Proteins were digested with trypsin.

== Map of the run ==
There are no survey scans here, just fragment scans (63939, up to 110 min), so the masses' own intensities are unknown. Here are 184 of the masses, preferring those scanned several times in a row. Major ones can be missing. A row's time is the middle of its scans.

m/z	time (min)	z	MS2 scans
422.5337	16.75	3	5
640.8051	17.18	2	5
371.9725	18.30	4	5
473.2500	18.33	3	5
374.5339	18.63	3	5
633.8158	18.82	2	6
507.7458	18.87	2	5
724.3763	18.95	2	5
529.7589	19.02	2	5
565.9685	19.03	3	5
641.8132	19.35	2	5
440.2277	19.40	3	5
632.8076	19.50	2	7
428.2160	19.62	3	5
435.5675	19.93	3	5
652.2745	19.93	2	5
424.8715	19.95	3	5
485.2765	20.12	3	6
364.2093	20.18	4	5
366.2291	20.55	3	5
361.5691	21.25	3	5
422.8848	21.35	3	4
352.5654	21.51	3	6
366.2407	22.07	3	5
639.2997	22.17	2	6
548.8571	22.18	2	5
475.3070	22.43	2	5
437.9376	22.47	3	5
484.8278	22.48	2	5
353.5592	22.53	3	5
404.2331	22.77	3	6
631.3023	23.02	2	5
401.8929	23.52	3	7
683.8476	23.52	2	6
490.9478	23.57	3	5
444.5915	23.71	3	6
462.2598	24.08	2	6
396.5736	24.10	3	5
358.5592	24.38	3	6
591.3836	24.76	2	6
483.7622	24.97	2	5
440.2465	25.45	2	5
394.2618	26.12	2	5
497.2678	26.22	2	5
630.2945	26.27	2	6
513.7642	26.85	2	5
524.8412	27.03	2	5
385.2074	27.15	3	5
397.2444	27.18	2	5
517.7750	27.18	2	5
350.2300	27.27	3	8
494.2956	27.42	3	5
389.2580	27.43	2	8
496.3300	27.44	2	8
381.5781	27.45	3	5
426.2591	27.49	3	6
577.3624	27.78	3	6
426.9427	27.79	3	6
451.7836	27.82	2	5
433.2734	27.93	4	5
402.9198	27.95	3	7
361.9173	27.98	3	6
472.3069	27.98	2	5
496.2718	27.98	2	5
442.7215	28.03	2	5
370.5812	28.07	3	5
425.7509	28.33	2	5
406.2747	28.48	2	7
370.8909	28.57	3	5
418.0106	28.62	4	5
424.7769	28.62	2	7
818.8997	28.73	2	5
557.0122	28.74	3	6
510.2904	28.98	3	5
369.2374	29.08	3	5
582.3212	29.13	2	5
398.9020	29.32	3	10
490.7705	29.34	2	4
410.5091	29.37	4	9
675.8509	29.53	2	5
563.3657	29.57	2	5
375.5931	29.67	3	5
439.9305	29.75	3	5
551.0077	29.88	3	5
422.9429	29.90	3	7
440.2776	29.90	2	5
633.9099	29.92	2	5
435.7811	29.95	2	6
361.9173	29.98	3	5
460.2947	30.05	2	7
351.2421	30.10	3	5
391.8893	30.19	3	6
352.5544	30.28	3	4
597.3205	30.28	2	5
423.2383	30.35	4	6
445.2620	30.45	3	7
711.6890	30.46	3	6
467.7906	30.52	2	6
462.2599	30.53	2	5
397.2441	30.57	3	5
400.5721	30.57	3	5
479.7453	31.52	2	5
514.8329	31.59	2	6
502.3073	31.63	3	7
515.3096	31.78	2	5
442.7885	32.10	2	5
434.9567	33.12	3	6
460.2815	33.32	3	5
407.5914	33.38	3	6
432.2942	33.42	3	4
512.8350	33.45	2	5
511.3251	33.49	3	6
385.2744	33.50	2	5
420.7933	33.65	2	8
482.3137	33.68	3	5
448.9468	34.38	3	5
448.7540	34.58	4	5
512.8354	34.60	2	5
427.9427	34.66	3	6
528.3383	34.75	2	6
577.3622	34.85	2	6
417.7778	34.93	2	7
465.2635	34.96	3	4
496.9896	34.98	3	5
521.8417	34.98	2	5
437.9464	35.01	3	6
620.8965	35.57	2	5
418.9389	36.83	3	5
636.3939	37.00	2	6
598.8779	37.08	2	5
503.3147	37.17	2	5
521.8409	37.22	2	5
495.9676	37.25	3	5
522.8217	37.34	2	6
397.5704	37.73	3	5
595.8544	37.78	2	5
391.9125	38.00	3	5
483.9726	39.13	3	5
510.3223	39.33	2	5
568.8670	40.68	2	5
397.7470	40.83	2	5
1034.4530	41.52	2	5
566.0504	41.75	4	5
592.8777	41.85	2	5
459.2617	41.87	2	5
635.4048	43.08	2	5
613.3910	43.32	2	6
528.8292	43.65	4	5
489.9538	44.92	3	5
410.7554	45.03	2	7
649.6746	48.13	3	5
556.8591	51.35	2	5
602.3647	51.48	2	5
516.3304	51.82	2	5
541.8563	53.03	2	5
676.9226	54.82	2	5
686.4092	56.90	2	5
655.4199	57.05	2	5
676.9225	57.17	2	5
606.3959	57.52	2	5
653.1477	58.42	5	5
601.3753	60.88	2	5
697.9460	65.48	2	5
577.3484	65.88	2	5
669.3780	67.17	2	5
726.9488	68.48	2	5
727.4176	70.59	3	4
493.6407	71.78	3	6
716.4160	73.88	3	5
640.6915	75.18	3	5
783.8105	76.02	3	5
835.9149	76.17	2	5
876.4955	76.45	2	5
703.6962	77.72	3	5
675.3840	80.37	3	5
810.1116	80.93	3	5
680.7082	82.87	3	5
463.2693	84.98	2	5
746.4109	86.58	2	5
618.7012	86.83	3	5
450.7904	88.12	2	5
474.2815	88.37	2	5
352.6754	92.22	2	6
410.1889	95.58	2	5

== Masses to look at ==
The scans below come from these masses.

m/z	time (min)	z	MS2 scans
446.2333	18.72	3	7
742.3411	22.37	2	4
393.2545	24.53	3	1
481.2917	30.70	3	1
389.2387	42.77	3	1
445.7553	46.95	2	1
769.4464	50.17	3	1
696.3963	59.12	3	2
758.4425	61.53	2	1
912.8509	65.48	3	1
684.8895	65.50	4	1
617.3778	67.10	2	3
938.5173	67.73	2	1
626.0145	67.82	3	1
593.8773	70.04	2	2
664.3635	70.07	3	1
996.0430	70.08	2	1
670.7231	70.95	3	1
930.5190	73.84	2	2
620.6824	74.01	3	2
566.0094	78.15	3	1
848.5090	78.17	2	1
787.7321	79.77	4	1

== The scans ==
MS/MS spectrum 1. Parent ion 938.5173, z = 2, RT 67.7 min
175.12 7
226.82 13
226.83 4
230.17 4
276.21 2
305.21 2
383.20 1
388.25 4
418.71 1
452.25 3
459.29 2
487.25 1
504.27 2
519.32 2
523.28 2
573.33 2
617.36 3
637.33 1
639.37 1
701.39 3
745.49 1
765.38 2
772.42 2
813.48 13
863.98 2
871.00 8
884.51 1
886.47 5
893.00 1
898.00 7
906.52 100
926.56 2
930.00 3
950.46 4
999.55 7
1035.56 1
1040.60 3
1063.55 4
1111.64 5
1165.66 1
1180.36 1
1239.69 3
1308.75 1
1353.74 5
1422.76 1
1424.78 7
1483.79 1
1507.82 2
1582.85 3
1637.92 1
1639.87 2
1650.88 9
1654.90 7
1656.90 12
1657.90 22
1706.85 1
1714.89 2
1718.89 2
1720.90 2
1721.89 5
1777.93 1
Best hit: [TMTpro]-M[Oxidation]ANQANIPVITLDR (99%)
Peaks accounted for:
| m/z | ion |
|---|---|
| 175.12 | y1+ |
| 504.27 | y4+ |
| 617.36 | y5+ |
| 813.48 | y7+ |
| 926.56 | y8+ |
| 1040.60 | y9+ |
| 1111.64 | y10+ |
| 1239.69 | y11+ |
| 1353.74 | y12+ |
| 1424.78 | y13+ |
| 452.25 | b1+ |
| 523.28 | b2+ |
| 637.33 | b3+ |
| 765.38 | b4+ |
| 950.46 | b6+ |
| 1063.55 | b7+ |
| 487.25 | y4-NH3+ |
| 459.29 | b2-CH4SO+ |
| 573.33 | b3-CH4SO+ |
| 701.39 | b4-CH4SO+ |
| 886.47 | b6-CH4SO+ |
| 999.55 | b7-CH4SO+ |
| 1308.75 | b10-CH4SO+ |
| 1637.92 | b13-CH4SO+ |
| 1035.56 | a7+ |
| 906.52 | parent-CH4SO++ |
| 930.00 | parent-NH3++ |
| 639.37 | internal-PVITLD |
| 305.21 | whole tag |

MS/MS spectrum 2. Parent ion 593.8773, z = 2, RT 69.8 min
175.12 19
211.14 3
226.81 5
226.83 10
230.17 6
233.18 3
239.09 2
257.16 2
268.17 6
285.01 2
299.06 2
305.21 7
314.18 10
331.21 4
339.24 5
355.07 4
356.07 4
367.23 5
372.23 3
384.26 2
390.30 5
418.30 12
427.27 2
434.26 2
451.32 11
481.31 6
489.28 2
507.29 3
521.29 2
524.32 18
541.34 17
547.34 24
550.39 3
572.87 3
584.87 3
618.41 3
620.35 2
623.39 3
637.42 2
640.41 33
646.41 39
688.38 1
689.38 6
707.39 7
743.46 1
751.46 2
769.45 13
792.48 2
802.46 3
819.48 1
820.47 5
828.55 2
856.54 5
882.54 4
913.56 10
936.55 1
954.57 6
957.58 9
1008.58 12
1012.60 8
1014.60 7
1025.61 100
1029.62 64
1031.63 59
Best hit: [TMTpro]-IEVPLGVR (99%)
Peaks accounted for:
| m/z | ion |
|---|---|
| 175.12 | y1+ |
| 331.21 | y3+ |
| 541.34 | y5+ |
| 640.41 | y6+ |
| 769.45 | y7+ |
| 418.30 | b1+ |
| 547.34 | b2+ |
| 646.41 | b3+ |
| 743.46 | b4+ |
| 856.54 | b5+ |
| 913.56 | b6+ |
| 257.16 | y2-NH3+ |
| 314.18 | y3-NH3+ |
| 427.27 | y4-NH3+ |
| 524.32 | y5-NH3+ |
| 623.39 | y6-NH3+ |
| 390.30 | a1+ |
| 618.41 | a3+ |
| 828.55 | a5+ |
| 584.87 | parent-H2O++ |
| 268.17 | internal-PLG |
| 367.23 | internal-VPLG |
| 305.21 | whole tag |

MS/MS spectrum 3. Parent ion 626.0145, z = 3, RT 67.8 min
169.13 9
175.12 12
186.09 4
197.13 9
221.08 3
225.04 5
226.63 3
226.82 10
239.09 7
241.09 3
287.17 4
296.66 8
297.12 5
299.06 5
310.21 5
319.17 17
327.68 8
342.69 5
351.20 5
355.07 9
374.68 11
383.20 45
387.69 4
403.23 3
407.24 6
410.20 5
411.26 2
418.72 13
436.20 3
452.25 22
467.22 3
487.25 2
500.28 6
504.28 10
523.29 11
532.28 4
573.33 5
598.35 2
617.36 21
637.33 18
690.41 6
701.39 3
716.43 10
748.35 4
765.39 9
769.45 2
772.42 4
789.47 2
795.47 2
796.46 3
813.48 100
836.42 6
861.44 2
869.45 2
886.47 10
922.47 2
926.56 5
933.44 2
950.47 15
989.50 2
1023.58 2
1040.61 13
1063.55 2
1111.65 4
The same neutral mass as scan 1, in a different charge state and at about the same time. Recurring here: scan 1's b7+, y1+, y4+, y5+, y7+, y8+, y9+ and y10+.
Best hit: [TMTpro]-M[Oxidation]ANQANIPVITLDR (99%)
Peaks accounted for:
| m/z | ion |
|---|---|
| 175.12 | y1+ |
| 403.23 | y3+ |
| 504.28 | y4+ |
| 617.36 | y5+ |
| 716.43 | y6+ |
| 813.48 | y7+ |
| 407.24 | y7++ |
| 926.56 | y8+ |
| 1040.61 | y9+ |
| 1111.65 | y10+ |
| 452.25 | b1+ |
| 523.29 | b2+ |
| 637.33 | b3+ |
| 765.39 | b4+ |
| 836.42 | b5+ |
| 950.47 | b6+ |
| 1063.55 | b7+ |
| 487.25 | y4-NH3+ |
| 795.47 | y7-H2O+ |
| 796.46 | y7-NH3+ |
| 1023.58 | y9-NH3+ |
| 573.33 | b3-CH4SO+ |
| 701.39 | b4-CH4SO+ |
| 748.35 | b4-NH3+ |
| 772.42 | b5-CH4SO+ |
| 886.47 | b6-CH4SO+ |
| 933.44 | b6-NH3+ |
| 922.47 | a6+ |
| 169.13 | internal-PV-CO |
| 186.09 | internal-AN |
| 197.13 | internal-PV |
| 310.21 | internal-IPV |
| 411.26 | internal-PVIT |
Probably mixed in: [TMTpro]-SLANVVQLSNGESVR, 3+, precursor 626.35. Ions: b4+ 690.41, b5+ 789.47, y8+ 861.44, y9+ 989.50

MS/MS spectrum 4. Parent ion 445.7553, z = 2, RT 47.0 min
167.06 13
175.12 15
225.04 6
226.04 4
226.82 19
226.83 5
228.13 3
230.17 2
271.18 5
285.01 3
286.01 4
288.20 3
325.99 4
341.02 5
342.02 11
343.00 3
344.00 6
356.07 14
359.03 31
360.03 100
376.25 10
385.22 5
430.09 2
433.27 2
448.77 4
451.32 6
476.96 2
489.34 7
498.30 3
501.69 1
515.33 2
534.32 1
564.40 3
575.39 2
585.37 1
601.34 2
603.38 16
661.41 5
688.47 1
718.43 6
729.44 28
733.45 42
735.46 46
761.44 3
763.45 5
Best hit: unidentified

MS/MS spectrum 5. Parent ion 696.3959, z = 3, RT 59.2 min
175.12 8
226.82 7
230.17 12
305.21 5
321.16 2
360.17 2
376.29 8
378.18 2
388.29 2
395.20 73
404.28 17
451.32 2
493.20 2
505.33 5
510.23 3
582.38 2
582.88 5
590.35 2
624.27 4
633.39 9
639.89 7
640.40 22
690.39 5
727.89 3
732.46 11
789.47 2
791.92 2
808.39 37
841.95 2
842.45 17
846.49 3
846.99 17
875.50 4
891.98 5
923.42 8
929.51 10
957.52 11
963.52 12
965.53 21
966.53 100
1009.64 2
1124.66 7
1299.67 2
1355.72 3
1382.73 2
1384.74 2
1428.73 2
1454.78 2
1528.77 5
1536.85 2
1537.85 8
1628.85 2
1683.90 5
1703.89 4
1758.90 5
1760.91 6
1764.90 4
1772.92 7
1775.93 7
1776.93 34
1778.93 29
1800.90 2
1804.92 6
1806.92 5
Best hit: [TMTpro]-VTQVK[TMTpro]DLANDGYR (99%)
Peaks accounted for:
| m/z | ion |
|---|---|
| 175.12 | y1+ |
| 395.20 | y3+ |
| 510.23 | y4+ |
| 624.27 | y5+ |
| 808.39 | y7+ |
| 923.42 | y8+ |
| 1355.72 | y9+ |
| 1454.78 | y10+ |
| 727.89 | y10++ |
| 791.92 | y11++ |
| 1683.90 | y12+ |
| 842.45 | y12++ |
| 404.28 | b1+ |
| 505.33 | b2+ |
| 633.39 | b3+ |
| 732.46 | b4+ |
| 582.88 | b5++ |
| 640.40 | b6++ |
| 789.47 | b9++ |
| 846.99 | b10++ |
| 875.50 | b11++ |
| 321.16 | y2-NH3+ |
| 378.18 | y3-NH3+ |
| 493.20 | y4-NH3+ |
| 376.29 | a1+ |
| 690.39 | parent-H2O+++ |
| 305.21 | whole tag |

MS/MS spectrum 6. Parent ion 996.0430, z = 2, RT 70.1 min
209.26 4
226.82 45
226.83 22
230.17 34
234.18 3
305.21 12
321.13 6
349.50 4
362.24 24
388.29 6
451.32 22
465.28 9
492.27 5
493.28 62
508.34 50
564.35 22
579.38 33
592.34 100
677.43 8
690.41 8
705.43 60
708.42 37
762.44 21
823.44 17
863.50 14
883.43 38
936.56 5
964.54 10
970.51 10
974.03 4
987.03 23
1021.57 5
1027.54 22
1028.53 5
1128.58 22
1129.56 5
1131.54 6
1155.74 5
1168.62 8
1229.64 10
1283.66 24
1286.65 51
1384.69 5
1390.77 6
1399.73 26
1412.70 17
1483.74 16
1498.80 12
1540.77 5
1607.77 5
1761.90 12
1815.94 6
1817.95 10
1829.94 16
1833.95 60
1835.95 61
Best hit: [TMTpro]-GMVIGTTGFDEAGK[TMTpro] (99%)
Peaks accounted for:
| m/z | ion |
|---|---|
| 451.32 | y1+ |
| 508.34 | y2+ |
| 579.38 | y3+ |
| 708.42 | y4+ |
| 823.44 | y5+ |
| 970.51 | y6+ |
| 1027.54 | y7+ |
| 1128.58 | y8+ |
| 1229.64 | y9+ |
| 1286.65 | y10+ |
| 1399.73 | y11+ |
| 1498.80 | y12+ |
| 362.24 | b1+ |
| 493.28 | b2+ |
| 592.34 | b3+ |
| 705.43 | b4+ |
| 762.44 | b5+ |
| 863.50 | b6+ |
| 964.54 | b7+ |
| 1021.57 | b8+ |
| 1168.62 | b9+ |
| 1283.66 | b10+ |
| 1412.70 | b11+ |
| 1483.74 | b12+ |
| 1540.77 | b13+ |
| 690.41 | y4-H2O+ |
| 465.28 | a2+ |
| 564.35 | a3+ |
| 677.43 | a4+ |
| 987.03 | parent-H2O++ |
| 305.21 | whole tag |

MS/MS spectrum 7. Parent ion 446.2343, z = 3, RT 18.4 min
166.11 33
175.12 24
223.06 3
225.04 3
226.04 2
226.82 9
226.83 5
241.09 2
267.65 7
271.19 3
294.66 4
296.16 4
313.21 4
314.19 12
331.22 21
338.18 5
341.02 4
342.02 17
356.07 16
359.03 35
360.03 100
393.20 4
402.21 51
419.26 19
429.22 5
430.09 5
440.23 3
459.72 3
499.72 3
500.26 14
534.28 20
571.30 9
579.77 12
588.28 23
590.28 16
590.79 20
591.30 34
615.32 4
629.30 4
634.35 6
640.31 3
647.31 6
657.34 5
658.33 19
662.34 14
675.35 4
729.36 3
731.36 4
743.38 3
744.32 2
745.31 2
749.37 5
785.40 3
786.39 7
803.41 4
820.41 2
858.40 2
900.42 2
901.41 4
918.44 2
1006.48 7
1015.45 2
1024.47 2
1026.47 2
Best hit: [TMTpro]-NDGASAADRR (99%)
Peaks accounted for:
| m/z | ion |
|---|---|
| 175.12 | y1+ |
| 331.22 | y2+ |
| 166.11 | y2++ |
| 294.66 | y5++ |
| 675.35 | y6+ |
| 338.18 | y6++ |
| 803.41 | y8+ |
| 402.21 | y8++ |
| 918.44 | y9+ |
| 459.72 | y9++ |
| 419.26 | b1+ |
| 534.28 | b2+ |
| 591.30 | b3+ |
| 662.34 | b4+ |
| 749.37 | b5+ |
| 820.41 | b6+ |
| 1006.48 | b8+ |
| 313.21 | y2-H2O+ |
| 314.19 | y2-NH3+ |
| 429.22 | y3-NH3+ |
| 500.26 | y4-NH3+ |
| 571.30 | y5-NH3+ |
| 657.34 | y6-H2O+ |
| 658.33 | y6-NH3+ |
| 729.36 | y7-NH3+ |
| 785.40 | y8-H2O+ |
| 786.39 | y8-NH3+ |
| 393.20 | y8-H2O++ |
| 900.42 | y9-H2O+ |
| 901.41 | y9-NH3+ |
| 731.36 | b5-H2O+ |
| 634.35 | a4+ |
| 440.23 | parent-H2O+++ |

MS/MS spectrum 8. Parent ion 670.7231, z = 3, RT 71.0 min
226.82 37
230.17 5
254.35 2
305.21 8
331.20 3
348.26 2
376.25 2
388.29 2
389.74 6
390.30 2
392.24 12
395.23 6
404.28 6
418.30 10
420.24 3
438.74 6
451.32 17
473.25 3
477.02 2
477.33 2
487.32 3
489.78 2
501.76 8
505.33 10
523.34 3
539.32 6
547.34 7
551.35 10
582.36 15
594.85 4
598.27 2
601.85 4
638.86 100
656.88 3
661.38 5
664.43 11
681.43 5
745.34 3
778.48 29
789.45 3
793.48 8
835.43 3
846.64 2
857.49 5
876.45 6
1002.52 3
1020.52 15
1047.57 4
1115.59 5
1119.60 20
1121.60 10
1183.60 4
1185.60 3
Best hit: [TMTpro]-IENQSSGVIPVMK[TMTpro] (99%)
Peaks accounted for:
| m/z | ion |
|---|---|
| 451.32 | y1+ |
| 582.36 | y2+ |
| 681.43 | y3+ |
| 778.48 | y4+ |
| 389.74 | y4++ |
| 418.30 | b1+ |
| 547.34 | b2+ |
| 661.38 | b3+ |
| 789.45 | b4+ |
| 1020.52 | b7+ |
| 1119.60 | b8+ |
| 1002.52 | b7-H2O+ |
| 390.30 | a1+ |
| 305.21 | whole tag |

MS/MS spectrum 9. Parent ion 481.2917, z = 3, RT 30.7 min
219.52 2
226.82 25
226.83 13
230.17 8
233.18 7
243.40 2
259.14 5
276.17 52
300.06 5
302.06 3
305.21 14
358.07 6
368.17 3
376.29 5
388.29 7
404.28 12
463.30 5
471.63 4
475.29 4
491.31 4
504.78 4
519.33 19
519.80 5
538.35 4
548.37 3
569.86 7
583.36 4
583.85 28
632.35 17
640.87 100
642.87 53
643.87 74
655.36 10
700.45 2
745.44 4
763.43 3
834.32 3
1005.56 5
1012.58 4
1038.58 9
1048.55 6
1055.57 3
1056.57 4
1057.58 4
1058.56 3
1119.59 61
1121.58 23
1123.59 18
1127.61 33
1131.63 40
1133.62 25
Best hit: [TMTpro]-VSNK[TMTpro]ETR (35%)
Peaks accounted for:
| m/z | ion |
|---|---|
| 276.17 | y2+ |
| 1038.58 | y6+ |
| 519.80 | y6++ |
| 404.28 | b1+ |
| 491.31 | b2+ |
| 519.33 | b4++ |
| 583.85 | b5++ |
| 259.14 | y2-NH3+ |
| 376.29 | a1+ |
| 475.29 | parent-H2O+++ |
| 305.21 | whole tag |

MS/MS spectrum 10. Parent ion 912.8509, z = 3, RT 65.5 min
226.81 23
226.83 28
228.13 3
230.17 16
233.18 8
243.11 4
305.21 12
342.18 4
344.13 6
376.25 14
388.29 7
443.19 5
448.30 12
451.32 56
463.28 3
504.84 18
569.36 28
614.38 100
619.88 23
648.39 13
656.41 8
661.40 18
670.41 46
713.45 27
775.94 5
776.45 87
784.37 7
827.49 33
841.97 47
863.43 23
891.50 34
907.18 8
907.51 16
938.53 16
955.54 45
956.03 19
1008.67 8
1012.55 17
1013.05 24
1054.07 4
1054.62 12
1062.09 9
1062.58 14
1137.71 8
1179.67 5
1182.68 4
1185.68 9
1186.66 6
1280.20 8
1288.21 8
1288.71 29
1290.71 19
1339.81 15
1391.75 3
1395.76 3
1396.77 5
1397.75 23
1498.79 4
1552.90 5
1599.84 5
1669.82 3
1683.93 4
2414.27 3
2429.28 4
Best hit: [TMTpro]-ASK[TMTpro]IETTPDMVQNVYK[TMTpro] (99%)
Peaks accounted for:
| m/z | ion |
|---|---|
| 451.32 | y1+ |
| 614.38 | y2+ |
| 713.45 | y3+ |
| 827.49 | y4+ |
| 955.54 | y5+ |
| 1054.62 | y6+ |
| 1397.75 | y9+ |
| 1498.79 | y10+ |
| 1599.84 | y11+ |
| 376.25 | b1+ |
| 463.28 | b2+ |
| 448.30 | b3++ |
| 1008.67 | b4+ |
| 504.84 | b4++ |
| 1137.71 | b5+ |
| 569.36 | b5++ |
| 619.88 | b6++ |
| 1339.81 | b7+ |
| 670.41 | b7++ |
| 776.45 | b9++ |
| 841.97 | b10++ |
| 891.50 | b11++ |
| 1012.55 | b13++ |
| 1062.09 | b14++ |
| 938.53 | y5-NH3+ |
| 661.40 | b7-H2O++ |
| 907.18 | parent-NH3+++ |
| 228.13 | internal-VQ |
| 243.11 | internal-QN |
| 342.18 | internal-VQN |
| 344.13 | internal-PDM |
| 443.19 | internal-PDMV |
| 305.21 | whole tag |
| 907.51 | parent-NH3+++ isotope |
| 1013.05 | b13++ isotope |
| 1062.58 | b14++ isotope |

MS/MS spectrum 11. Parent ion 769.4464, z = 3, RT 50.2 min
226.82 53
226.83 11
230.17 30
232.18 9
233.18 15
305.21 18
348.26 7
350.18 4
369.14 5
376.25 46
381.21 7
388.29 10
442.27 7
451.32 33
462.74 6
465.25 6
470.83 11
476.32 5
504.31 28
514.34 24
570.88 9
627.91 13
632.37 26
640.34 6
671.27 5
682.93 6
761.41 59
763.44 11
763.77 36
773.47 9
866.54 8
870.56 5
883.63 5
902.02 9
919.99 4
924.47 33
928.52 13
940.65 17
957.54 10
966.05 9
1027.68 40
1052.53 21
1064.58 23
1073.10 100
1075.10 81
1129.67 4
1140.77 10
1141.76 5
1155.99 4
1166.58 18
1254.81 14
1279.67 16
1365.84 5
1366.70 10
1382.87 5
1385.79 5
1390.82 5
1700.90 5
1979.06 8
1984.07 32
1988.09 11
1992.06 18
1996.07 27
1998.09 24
Best hit: [TMTpro]-AQQEYQNLSGK[TMTpro]K[TMTpro] (99%)
Peaks accounted for:
| m/z | ion |
|---|---|
| 451.32 | y1+ |
| 883.63 | y2+ |
| 940.65 | y3+ |
| 470.83 | y3++ |
| 1027.68 | y4+ |
| 514.34 | y4++ |
| 1140.77 | y5+ |
| 570.88 | y5++ |
| 1254.81 | y6+ |
| 627.91 | y6++ |
| 1382.87 | y7+ |
| 773.47 | y8++ |
| 902.02 | y10++ |
| 966.05 | y11++ |
| 376.25 | b1+ |
| 504.31 | b2+ |
| 632.37 | b3+ |
| 761.41 | b4+ |
| 924.47 | b5+ |
| 1052.53 | b6+ |
| 1166.58 | b7+ |
| 1279.67 | b8+ |
| 1366.70 | b9+ |
| 928.52 | b11++ |
| 1365.84 | y7-NH3+ |
| 682.93 | y7-H2O++ |
| 957.54 | y11-NH3++ |
| 919.99 | b11-NH3++ |
| 348.26 | a1+ |
| 476.32 | a2+ |
| 763.44 | parent-H2O+++ |
| 763.77 | parent-NH3+++ |
| 305.21 | whole tag |

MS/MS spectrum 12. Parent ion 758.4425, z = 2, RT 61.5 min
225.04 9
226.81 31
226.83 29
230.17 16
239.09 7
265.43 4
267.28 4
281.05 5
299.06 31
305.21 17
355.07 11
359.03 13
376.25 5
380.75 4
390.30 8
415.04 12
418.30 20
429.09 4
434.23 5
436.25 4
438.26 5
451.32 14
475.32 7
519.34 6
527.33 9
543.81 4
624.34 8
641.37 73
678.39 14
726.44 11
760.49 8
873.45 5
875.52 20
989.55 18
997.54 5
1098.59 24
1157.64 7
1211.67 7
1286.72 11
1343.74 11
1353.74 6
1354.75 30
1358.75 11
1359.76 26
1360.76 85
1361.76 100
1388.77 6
Best hit: [TMTpro]-LTLQDNPAIAR (99%)
Peaks accounted for:
| m/z | ion |
|---|---|
| 527.33 | y5+ |
| 641.37 | y6+ |
| 997.54 | y9+ |
| 1098.59 | y10+ |
| 418.30 | b1+ |
| 519.34 | b2+ |
| 760.49 | b4+ |
| 875.52 | b5+ |
| 989.55 | b6+ |
| 1157.64 | b8+ |
| 624.34 | y6-NH3+ |
| 390.30 | a1+ |
| 305.21 | whole tag |

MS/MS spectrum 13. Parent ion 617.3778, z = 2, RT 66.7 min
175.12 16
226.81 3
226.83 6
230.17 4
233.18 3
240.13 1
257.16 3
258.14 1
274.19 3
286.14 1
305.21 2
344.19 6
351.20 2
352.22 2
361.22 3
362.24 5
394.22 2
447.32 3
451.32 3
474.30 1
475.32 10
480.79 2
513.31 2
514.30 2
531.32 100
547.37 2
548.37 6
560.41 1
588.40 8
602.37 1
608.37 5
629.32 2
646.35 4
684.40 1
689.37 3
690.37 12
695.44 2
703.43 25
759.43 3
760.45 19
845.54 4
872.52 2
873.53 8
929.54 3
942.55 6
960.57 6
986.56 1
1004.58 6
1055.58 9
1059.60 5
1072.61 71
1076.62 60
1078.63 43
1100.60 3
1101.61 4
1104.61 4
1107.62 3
Best hit: [TMTpro]-GLIDGISVR (99%)
Peaks accounted for:
| m/z | ion |
|---|---|
| 175.12 | y1+ |
| 274.19 | y2+ |
| 361.22 | y3+ |
| 474.30 | y4+ |
| 531.32 | y5+ |
| 646.35 | y6+ |
| 759.43 | y7+ |
| 872.52 | y8+ |
| 362.24 | b1+ |
| 475.32 | b2+ |
| 588.40 | b3+ |
| 703.43 | b4+ |
| 760.45 | b5+ |
| 873.53 | b6+ |
| 960.57 | b7+ |
| 257.16 | y2-NH3+ |
| 344.19 | y3-NH3+ |
| 513.31 | y5-H2O+ |
| 514.30 | y5-NH3+ |
| 629.32 | y6-NH3+ |
| 942.55 | b7-H2O+ |
| 447.32 | a2+ |
| 560.41 | a3+ |
| 845.54 | a6+ |
| 608.37 | parent-H2O++ |
| 240.13 | internal-GIS-H2O |
| 258.14 | internal-GIS |
| 286.14 | internal-IDG |
| 305.21 | whole tag |

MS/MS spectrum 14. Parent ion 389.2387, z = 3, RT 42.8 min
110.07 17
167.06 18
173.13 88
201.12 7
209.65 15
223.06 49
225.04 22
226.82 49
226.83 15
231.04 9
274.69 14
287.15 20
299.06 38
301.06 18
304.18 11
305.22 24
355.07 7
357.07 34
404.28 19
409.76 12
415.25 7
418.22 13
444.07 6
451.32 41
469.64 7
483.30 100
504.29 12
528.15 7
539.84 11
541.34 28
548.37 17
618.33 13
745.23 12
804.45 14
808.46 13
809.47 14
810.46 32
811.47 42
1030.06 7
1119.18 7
Best hit: SLFRNPK[TMTpro] (99%)
Peaks accounted for:
| m/z | ion |
|---|---|
| 451.32 | y1+ |
| 548.37 | y2+ |
| 274.69 | y2++ |
| 409.76 | y4++ |
| 483.30 | y5++ |
| 539.84 | y6++ |
| 201.12 | b2+ |
| 504.29 | b4+ |
| 618.33 | b5+ |
| 173.13 | a2+ |
| 418.22 | internal-FRN |
| 305.22 | whole tag |

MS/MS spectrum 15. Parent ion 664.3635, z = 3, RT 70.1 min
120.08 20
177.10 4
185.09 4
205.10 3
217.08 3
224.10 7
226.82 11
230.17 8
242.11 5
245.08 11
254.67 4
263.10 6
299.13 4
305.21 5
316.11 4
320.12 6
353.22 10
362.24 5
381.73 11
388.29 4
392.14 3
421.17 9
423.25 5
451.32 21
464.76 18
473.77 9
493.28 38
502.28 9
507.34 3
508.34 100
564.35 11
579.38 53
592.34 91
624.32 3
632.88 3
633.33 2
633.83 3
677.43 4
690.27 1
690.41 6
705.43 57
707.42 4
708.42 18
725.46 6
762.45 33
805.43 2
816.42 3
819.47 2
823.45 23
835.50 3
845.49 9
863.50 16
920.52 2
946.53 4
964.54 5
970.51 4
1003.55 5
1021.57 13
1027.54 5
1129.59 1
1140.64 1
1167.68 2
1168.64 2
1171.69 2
Same neutral mass as scan 6, at another charge and at about the same time. The peaks in common include scan 6's b9+, y1+, y2+, y3+, y4+, y5+, y6+ and y7+.
Best hit: [TMTpro]-GMVIGTTGFDEAGK[TMTpro] (99%)
Peaks accounted for:
| m/z | ion |
|---|---|
| 451.32 | y1+ |
| 508.34 | y2+ |
| 254.67 | y2++ |
| 579.38 | y3+ |
| 708.42 | y4+ |
| 823.45 | y5+ |
| 970.51 | y6+ |
| 1027.54 | y7+ |
| 362.24 | b1+ |
| 493.28 | b2+ |
| 592.34 | b3+ |
| 705.43 | b4+ |
| 762.45 | b5+ |
| 863.50 | b6+ |
| 964.54 | b7+ |
| 1021.57 | b8+ |
| 1168.64 | b9+ |
| 690.41 | y4-H2O+ |
| 805.43 | y5-H2O+ |
| 845.49 | b6-H2O+ |
| 946.53 | b7-H2O+ |
| 1003.55 | b8-H2O+ |
| 564.35 | a3+ |
| 677.43 | a4+ |
| 835.50 | a6+ |
| 1140.64 | a9+ |
| 177.10 | internal-GF-CO |
| 205.10 | internal-GF |
| 217.08 | internal-DE-CO |
| 245.08 | internal-DE |
| 263.10 | internal-FD |
| 316.11 | internal-DEA |
| 320.12 | internal-GFD |
| 392.14 | internal-FDE |
| 421.17 | internal-TGFD |
| 120.08 | immonium F |
| 305.21 | whole tag |

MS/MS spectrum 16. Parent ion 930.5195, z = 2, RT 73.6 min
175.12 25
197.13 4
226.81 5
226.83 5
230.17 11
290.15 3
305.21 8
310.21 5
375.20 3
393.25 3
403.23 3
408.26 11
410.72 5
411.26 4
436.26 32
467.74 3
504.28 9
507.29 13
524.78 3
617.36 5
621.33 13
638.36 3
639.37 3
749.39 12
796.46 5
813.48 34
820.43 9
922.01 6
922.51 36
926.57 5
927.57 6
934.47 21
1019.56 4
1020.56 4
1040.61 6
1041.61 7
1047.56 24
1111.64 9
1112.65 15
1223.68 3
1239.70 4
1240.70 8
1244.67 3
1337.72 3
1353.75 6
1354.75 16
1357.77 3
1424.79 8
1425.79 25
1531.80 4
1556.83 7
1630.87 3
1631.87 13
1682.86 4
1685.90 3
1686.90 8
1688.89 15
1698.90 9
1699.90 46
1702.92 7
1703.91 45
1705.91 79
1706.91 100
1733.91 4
Relative to scan 1, this peptide measures about 16.00 Da lighter. The peaks in common include that scan's y5+, y7+, y8+, y9+, y10+, y11+, y12+ and y13+. Moved by the same mass: that scan's b1+ to 436.26, b2+ to 507.29, b3+ to 621.33, b4+ to 749.39, b6+ to 934.47.
Best hit: [TMTpro]-MANQANIPVITLDR (99%)
Peaks accounted for:
| m/z | ion |
|---|---|
| 175.12 | y1+ |
| 290.15 | y2+ |
| 403.23 | y3+ |
| 504.28 | y4+ |
| 617.36 | y5+ |
| 813.48 | y7+ |
| 926.57 | y8+ |
| 1040.61 | y9+ |
| 1111.64 | y10+ |
| 1239.70 | y11+ |
| 1353.75 | y12+ |
| 1424.79 | y13+ |
| 436.26 | b1+ |
| 507.29 | b2+ |
| 621.33 | b3+ |
| 749.39 | b4+ |
| 820.43 | b5+ |
| 934.47 | b6+ |
| 1047.56 | b7+ |
| 796.46 | y7-NH3+ |
| 408.26 | a1+ |
| 1019.56 | a7+ |
| 922.01 | parent-NH3++ |
| 310.21 | internal-IPV |
| 411.26 | internal-PVIT |
| 639.37 | internal-PVITLD |
| 305.21 | whole tag |
| 1020.56 | a7+ isotope |
| 1041.61 | y9+ isotope |

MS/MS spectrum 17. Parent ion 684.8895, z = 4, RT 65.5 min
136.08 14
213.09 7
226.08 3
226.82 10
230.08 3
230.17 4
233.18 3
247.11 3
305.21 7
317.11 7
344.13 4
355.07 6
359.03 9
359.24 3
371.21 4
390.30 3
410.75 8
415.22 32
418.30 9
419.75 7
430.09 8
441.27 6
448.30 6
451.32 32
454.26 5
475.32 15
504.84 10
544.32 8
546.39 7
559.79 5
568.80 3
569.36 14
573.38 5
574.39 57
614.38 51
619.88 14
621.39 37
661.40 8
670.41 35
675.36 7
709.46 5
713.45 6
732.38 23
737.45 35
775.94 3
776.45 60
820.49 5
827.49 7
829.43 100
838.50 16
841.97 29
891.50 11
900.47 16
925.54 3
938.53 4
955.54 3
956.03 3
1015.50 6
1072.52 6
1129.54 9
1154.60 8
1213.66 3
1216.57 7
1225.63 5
The same neutral mass as scan 10, in a different charge state and at about the same time. The peaks in common include scan 10's b7++, b9++, b10++, b11++, y1+, y2+, y3+ and y4+.
Best hit: [TMTpro]-ASK[TMTpro]IETTPDMVQNVYK[TMTpro] (95%); [TMTpro]-ASK[TMTpro]IETSPEMVQNVYK[TMTpro] (5%)
More than one sequence is compatible with the scan.
Peaks accounted for, assuming the first:
| m/z | ion |
|---|---|
| 451.32 | y1+ |
| 614.38 | y2+ |
| 713.45 | y3+ |
| 827.49 | y4+ |
| 448.30 | b3++ |
| 504.84 | b4++ |
| 569.36 | b5++ |
| 619.88 | b6++ |
| 670.41 | b7++ |
| 776.45 | b9++ |
| 841.97 | b10++ |
| 891.50 | b11++ |
| 938.53 | y5-NH3+ |
| 661.40 | b7-H2O++ |
| 344.13 | internal-PDM |
| 136.08 | immonium Y |
| 305.21 | whole tag |
Probably mixed in: [TMTpro]-IGVYTSGGDAPGMNAAIR, 3+, precursor 685.36. Ions: y3+ 359.24, b2+ 475.32, y5+ 544.32, b3+ 574.39, y6+ 675.36, y7+ 732.38, b4+ 737.45, y8+ 829.43, b5+ 838.50, y9+ 900.47, b6+ 925.54, y10+ 1015.50, y11+ 1072.52, y12+ 1129.54, b9+ 1154.60, y13+ 1216.57, b10+ 1225.63

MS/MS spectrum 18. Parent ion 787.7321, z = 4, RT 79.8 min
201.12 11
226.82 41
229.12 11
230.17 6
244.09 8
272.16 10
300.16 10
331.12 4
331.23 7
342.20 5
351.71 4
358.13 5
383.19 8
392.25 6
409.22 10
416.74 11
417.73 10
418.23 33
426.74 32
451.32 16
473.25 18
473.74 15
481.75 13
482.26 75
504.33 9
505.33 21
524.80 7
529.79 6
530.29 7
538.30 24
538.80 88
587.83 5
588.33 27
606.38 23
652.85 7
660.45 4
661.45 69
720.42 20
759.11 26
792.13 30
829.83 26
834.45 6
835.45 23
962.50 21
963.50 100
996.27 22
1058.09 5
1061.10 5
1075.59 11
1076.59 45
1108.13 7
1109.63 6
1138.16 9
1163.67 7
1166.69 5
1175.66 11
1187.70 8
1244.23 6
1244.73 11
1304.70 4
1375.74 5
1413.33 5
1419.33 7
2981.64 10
Best hit: unidentified

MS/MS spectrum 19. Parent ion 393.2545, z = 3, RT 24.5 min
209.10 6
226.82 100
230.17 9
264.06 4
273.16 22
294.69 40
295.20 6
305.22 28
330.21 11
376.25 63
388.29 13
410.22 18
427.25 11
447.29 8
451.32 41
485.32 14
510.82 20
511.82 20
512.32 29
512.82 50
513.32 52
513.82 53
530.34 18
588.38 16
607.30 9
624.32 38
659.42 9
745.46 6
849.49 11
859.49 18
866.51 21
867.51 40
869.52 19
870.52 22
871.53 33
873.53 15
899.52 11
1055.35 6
Best hit: no reliable match

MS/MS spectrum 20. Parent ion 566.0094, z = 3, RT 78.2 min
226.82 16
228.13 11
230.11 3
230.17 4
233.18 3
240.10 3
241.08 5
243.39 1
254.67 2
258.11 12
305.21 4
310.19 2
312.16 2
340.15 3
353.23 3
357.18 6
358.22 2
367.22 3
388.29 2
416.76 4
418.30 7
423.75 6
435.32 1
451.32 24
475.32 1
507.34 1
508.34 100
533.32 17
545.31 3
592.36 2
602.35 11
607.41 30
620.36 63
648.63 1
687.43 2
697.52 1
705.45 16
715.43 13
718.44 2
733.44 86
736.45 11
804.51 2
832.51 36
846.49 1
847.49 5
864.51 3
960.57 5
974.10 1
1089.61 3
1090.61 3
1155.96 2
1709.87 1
Best hit: [TMTpro]-LDSIVQEVGK[TMTpro] (99%)
Peaks accounted for:
| m/z | ion |
|---|---|
| 451.32 | y1+ |
| 508.34 | y2+ |
| 254.67 | y2++ |
| 607.41 | y3+ |
| 736.45 | y4+ |
| 864.51 | y5+ |
| 418.30 | b1+ |
| 533.32 | b2+ |
| 620.36 | b3+ |
| 733.44 | b4+ |
| 832.51 | b5+ |
| 960.57 | b6+ |
| 1089.61 | b7+ |
| 718.44 | y4-H2O+ |
| 846.49 | y5-H2O+ |
| 847.49 | y5-NH3+ |
| 423.75 | y5-H2O++ |
| 602.35 | b3-H2O+ |
| 715.43 | b4-H2O+ |
| 592.36 | a3+ |
| 705.45 | a4+ |
| 804.51 | a5+ |
| 228.13 | internal-VQ |
| 230.11 | internal-QE-CO |
| 240.10 | internal-QE-H2O |
| 258.11 | internal-QE |
| 357.18 | internal-VQE |
| 305.21 | whole tag |
| 1090.61 | b7+ isotope |

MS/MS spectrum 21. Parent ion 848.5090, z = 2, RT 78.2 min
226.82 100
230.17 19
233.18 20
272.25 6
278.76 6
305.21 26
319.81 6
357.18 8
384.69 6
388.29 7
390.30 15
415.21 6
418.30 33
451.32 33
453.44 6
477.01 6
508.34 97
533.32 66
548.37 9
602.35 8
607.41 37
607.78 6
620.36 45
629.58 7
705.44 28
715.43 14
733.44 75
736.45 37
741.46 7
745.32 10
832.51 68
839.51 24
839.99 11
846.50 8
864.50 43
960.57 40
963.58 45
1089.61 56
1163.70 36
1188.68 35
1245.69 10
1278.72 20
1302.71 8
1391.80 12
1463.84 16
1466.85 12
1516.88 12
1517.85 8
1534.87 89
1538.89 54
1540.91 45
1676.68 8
The same neutral mass as scan 20, in a different charge state and at about the same time. The peaks in common include scan 20's b5+, b6+, b7+, y1+, y2+, y3+, y4+ and y5+.
Best hit: [TMTpro]-LDSIVQEVGK[TMTpro] (99%)
Peaks accounted for:
| m/z | ion |
|---|---|
| 451.32 | y1+ |
| 508.34 | y2+ |
| 607.41 | y3+ |
| 736.45 | y4+ |
| 864.50 | y5+ |
| 963.58 | y6+ |
| 1163.70 | y8+ |
| 1278.72 | y9+ |
| 418.30 | b1+ |
| 533.32 | b2+ |
| 620.36 | b3+ |
| 733.44 | b4+ |
| 832.51 | b5+ |
| 960.57 | b6+ |
| 1089.61 | b7+ |
| 1188.68 | b8+ |
| 1245.69 | b9+ |
| 846.50 | y5-H2O+ |
| 602.35 | b3-H2O+ |
| 715.43 | b4-H2O+ |
| 390.30 | a1+ |
| 705.44 | a4+ |
| 839.51 | parent-H2O++ |
| 839.99 | parent-NH3++ |
| 357.18 | internal-VQE |
| 415.21 | internal-DSIV |
| 305.21 | whole tag |

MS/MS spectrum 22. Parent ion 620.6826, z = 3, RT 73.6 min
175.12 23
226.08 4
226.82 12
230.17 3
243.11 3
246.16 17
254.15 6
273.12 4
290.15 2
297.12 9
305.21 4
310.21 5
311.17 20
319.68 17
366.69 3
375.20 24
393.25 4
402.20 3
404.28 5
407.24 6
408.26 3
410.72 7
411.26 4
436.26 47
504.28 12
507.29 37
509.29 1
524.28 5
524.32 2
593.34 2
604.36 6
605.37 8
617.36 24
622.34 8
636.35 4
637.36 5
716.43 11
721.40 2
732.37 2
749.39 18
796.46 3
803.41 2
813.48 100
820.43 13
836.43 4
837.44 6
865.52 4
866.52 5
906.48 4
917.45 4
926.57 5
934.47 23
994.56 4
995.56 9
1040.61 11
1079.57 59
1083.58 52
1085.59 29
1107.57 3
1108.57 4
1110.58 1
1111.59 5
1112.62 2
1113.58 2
Same neutral mass as scan 16, at another charge and at about the same time. Recurring here: scan 16's b6+, y1+, y2+, y4+, y5+, y7+, y8+ and y9+.
Best hit: [TMTpro]-MANQANIPVITLDR (99%)
Peaks accounted for:
| m/z | ion |
|---|---|
| 175.12 | y1+ |
| 290.15 | y2+ |
| 504.28 | y4+ |
| 617.36 | y5+ |
| 716.43 | y6+ |
| 813.48 | y7+ |
| 407.24 | y7++ |
| 926.57 | y8+ |
| 1040.61 | y9+ |
| 436.26 | b1+ |
| 507.29 | b2+ |
| 749.39 | b4+ |
| 820.43 | b5+ |
| 934.47 | b6+ |
| 273.12 | y2-NH3+ |
| 796.46 | y7-NH3+ |
| 732.37 | b4-NH3+ |
| 803.41 | b5-NH3+ |
| 917.45 | b6-NH3+ |
| 408.26 | a1+ |
| 593.34 | a3+ |
| 721.40 | a4+ |
| 906.48 | a6+ |
| 243.11 | internal-NQ |
| 310.21 | internal-IPV |
| 411.26 | internal-PVIT |
| 305.21 | whole tag |

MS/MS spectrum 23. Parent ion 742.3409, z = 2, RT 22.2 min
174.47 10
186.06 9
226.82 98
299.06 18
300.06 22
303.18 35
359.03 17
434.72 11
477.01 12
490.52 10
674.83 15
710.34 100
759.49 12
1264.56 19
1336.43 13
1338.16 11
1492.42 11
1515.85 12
Best hit: no confident match

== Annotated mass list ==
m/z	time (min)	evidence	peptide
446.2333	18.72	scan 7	[TMTpro]-NDGASAADRR
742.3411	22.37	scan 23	not assigned
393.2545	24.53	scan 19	not assigned
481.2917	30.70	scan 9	[TMTpro]-VSNK[TMTpro]ETR (only a guess)
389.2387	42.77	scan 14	SLFRNPK[TMTpro]
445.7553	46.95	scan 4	not assigned
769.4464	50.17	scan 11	[TMTpro]-AQQEYQNLSGK[TMTpro]K[TMTpro]
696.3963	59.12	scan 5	[TMTpro]-VTQVK[TMTpro]DLANDGYR
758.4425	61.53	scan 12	[TMTpro]-LTLQDNPAIAR
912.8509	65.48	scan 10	[TMTpro]-ASK[TMTpro]IETTPDMVQNVYK[TMTpro]
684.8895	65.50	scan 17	[TMTpro]-ASK[TMTpro]IETTPDMVQNVYK[TMTpro]
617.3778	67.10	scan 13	[TMTpro]-GLIDGISVR
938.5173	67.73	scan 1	[TMTpro]-M[Oxidation]ANQANIPVITLDR
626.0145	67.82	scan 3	[TMTpro]-M[Oxidation]ANQANIPVITLDR
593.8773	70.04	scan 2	[TMTpro]-IEVPLGVR
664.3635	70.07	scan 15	[TMTpro]-GMVIGTTGFDEAGK[TMTpro]
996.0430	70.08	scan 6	[TMTpro]-GMVIGTTGFDEAGK[TMTpro]
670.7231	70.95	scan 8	[TMTpro]-IENQSSGVIPVMK[TMTpro]
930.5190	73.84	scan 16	[TMTpro]-MANQANIPVITLDR
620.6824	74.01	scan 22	[TMTpro]-MANQANIPVITLDR
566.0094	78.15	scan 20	[TMTpro]-LDSIVQEVGK[TMTpro]
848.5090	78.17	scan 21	[TMTpro]-LDSIVQEVGK[TMTpro]
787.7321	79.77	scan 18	not assigned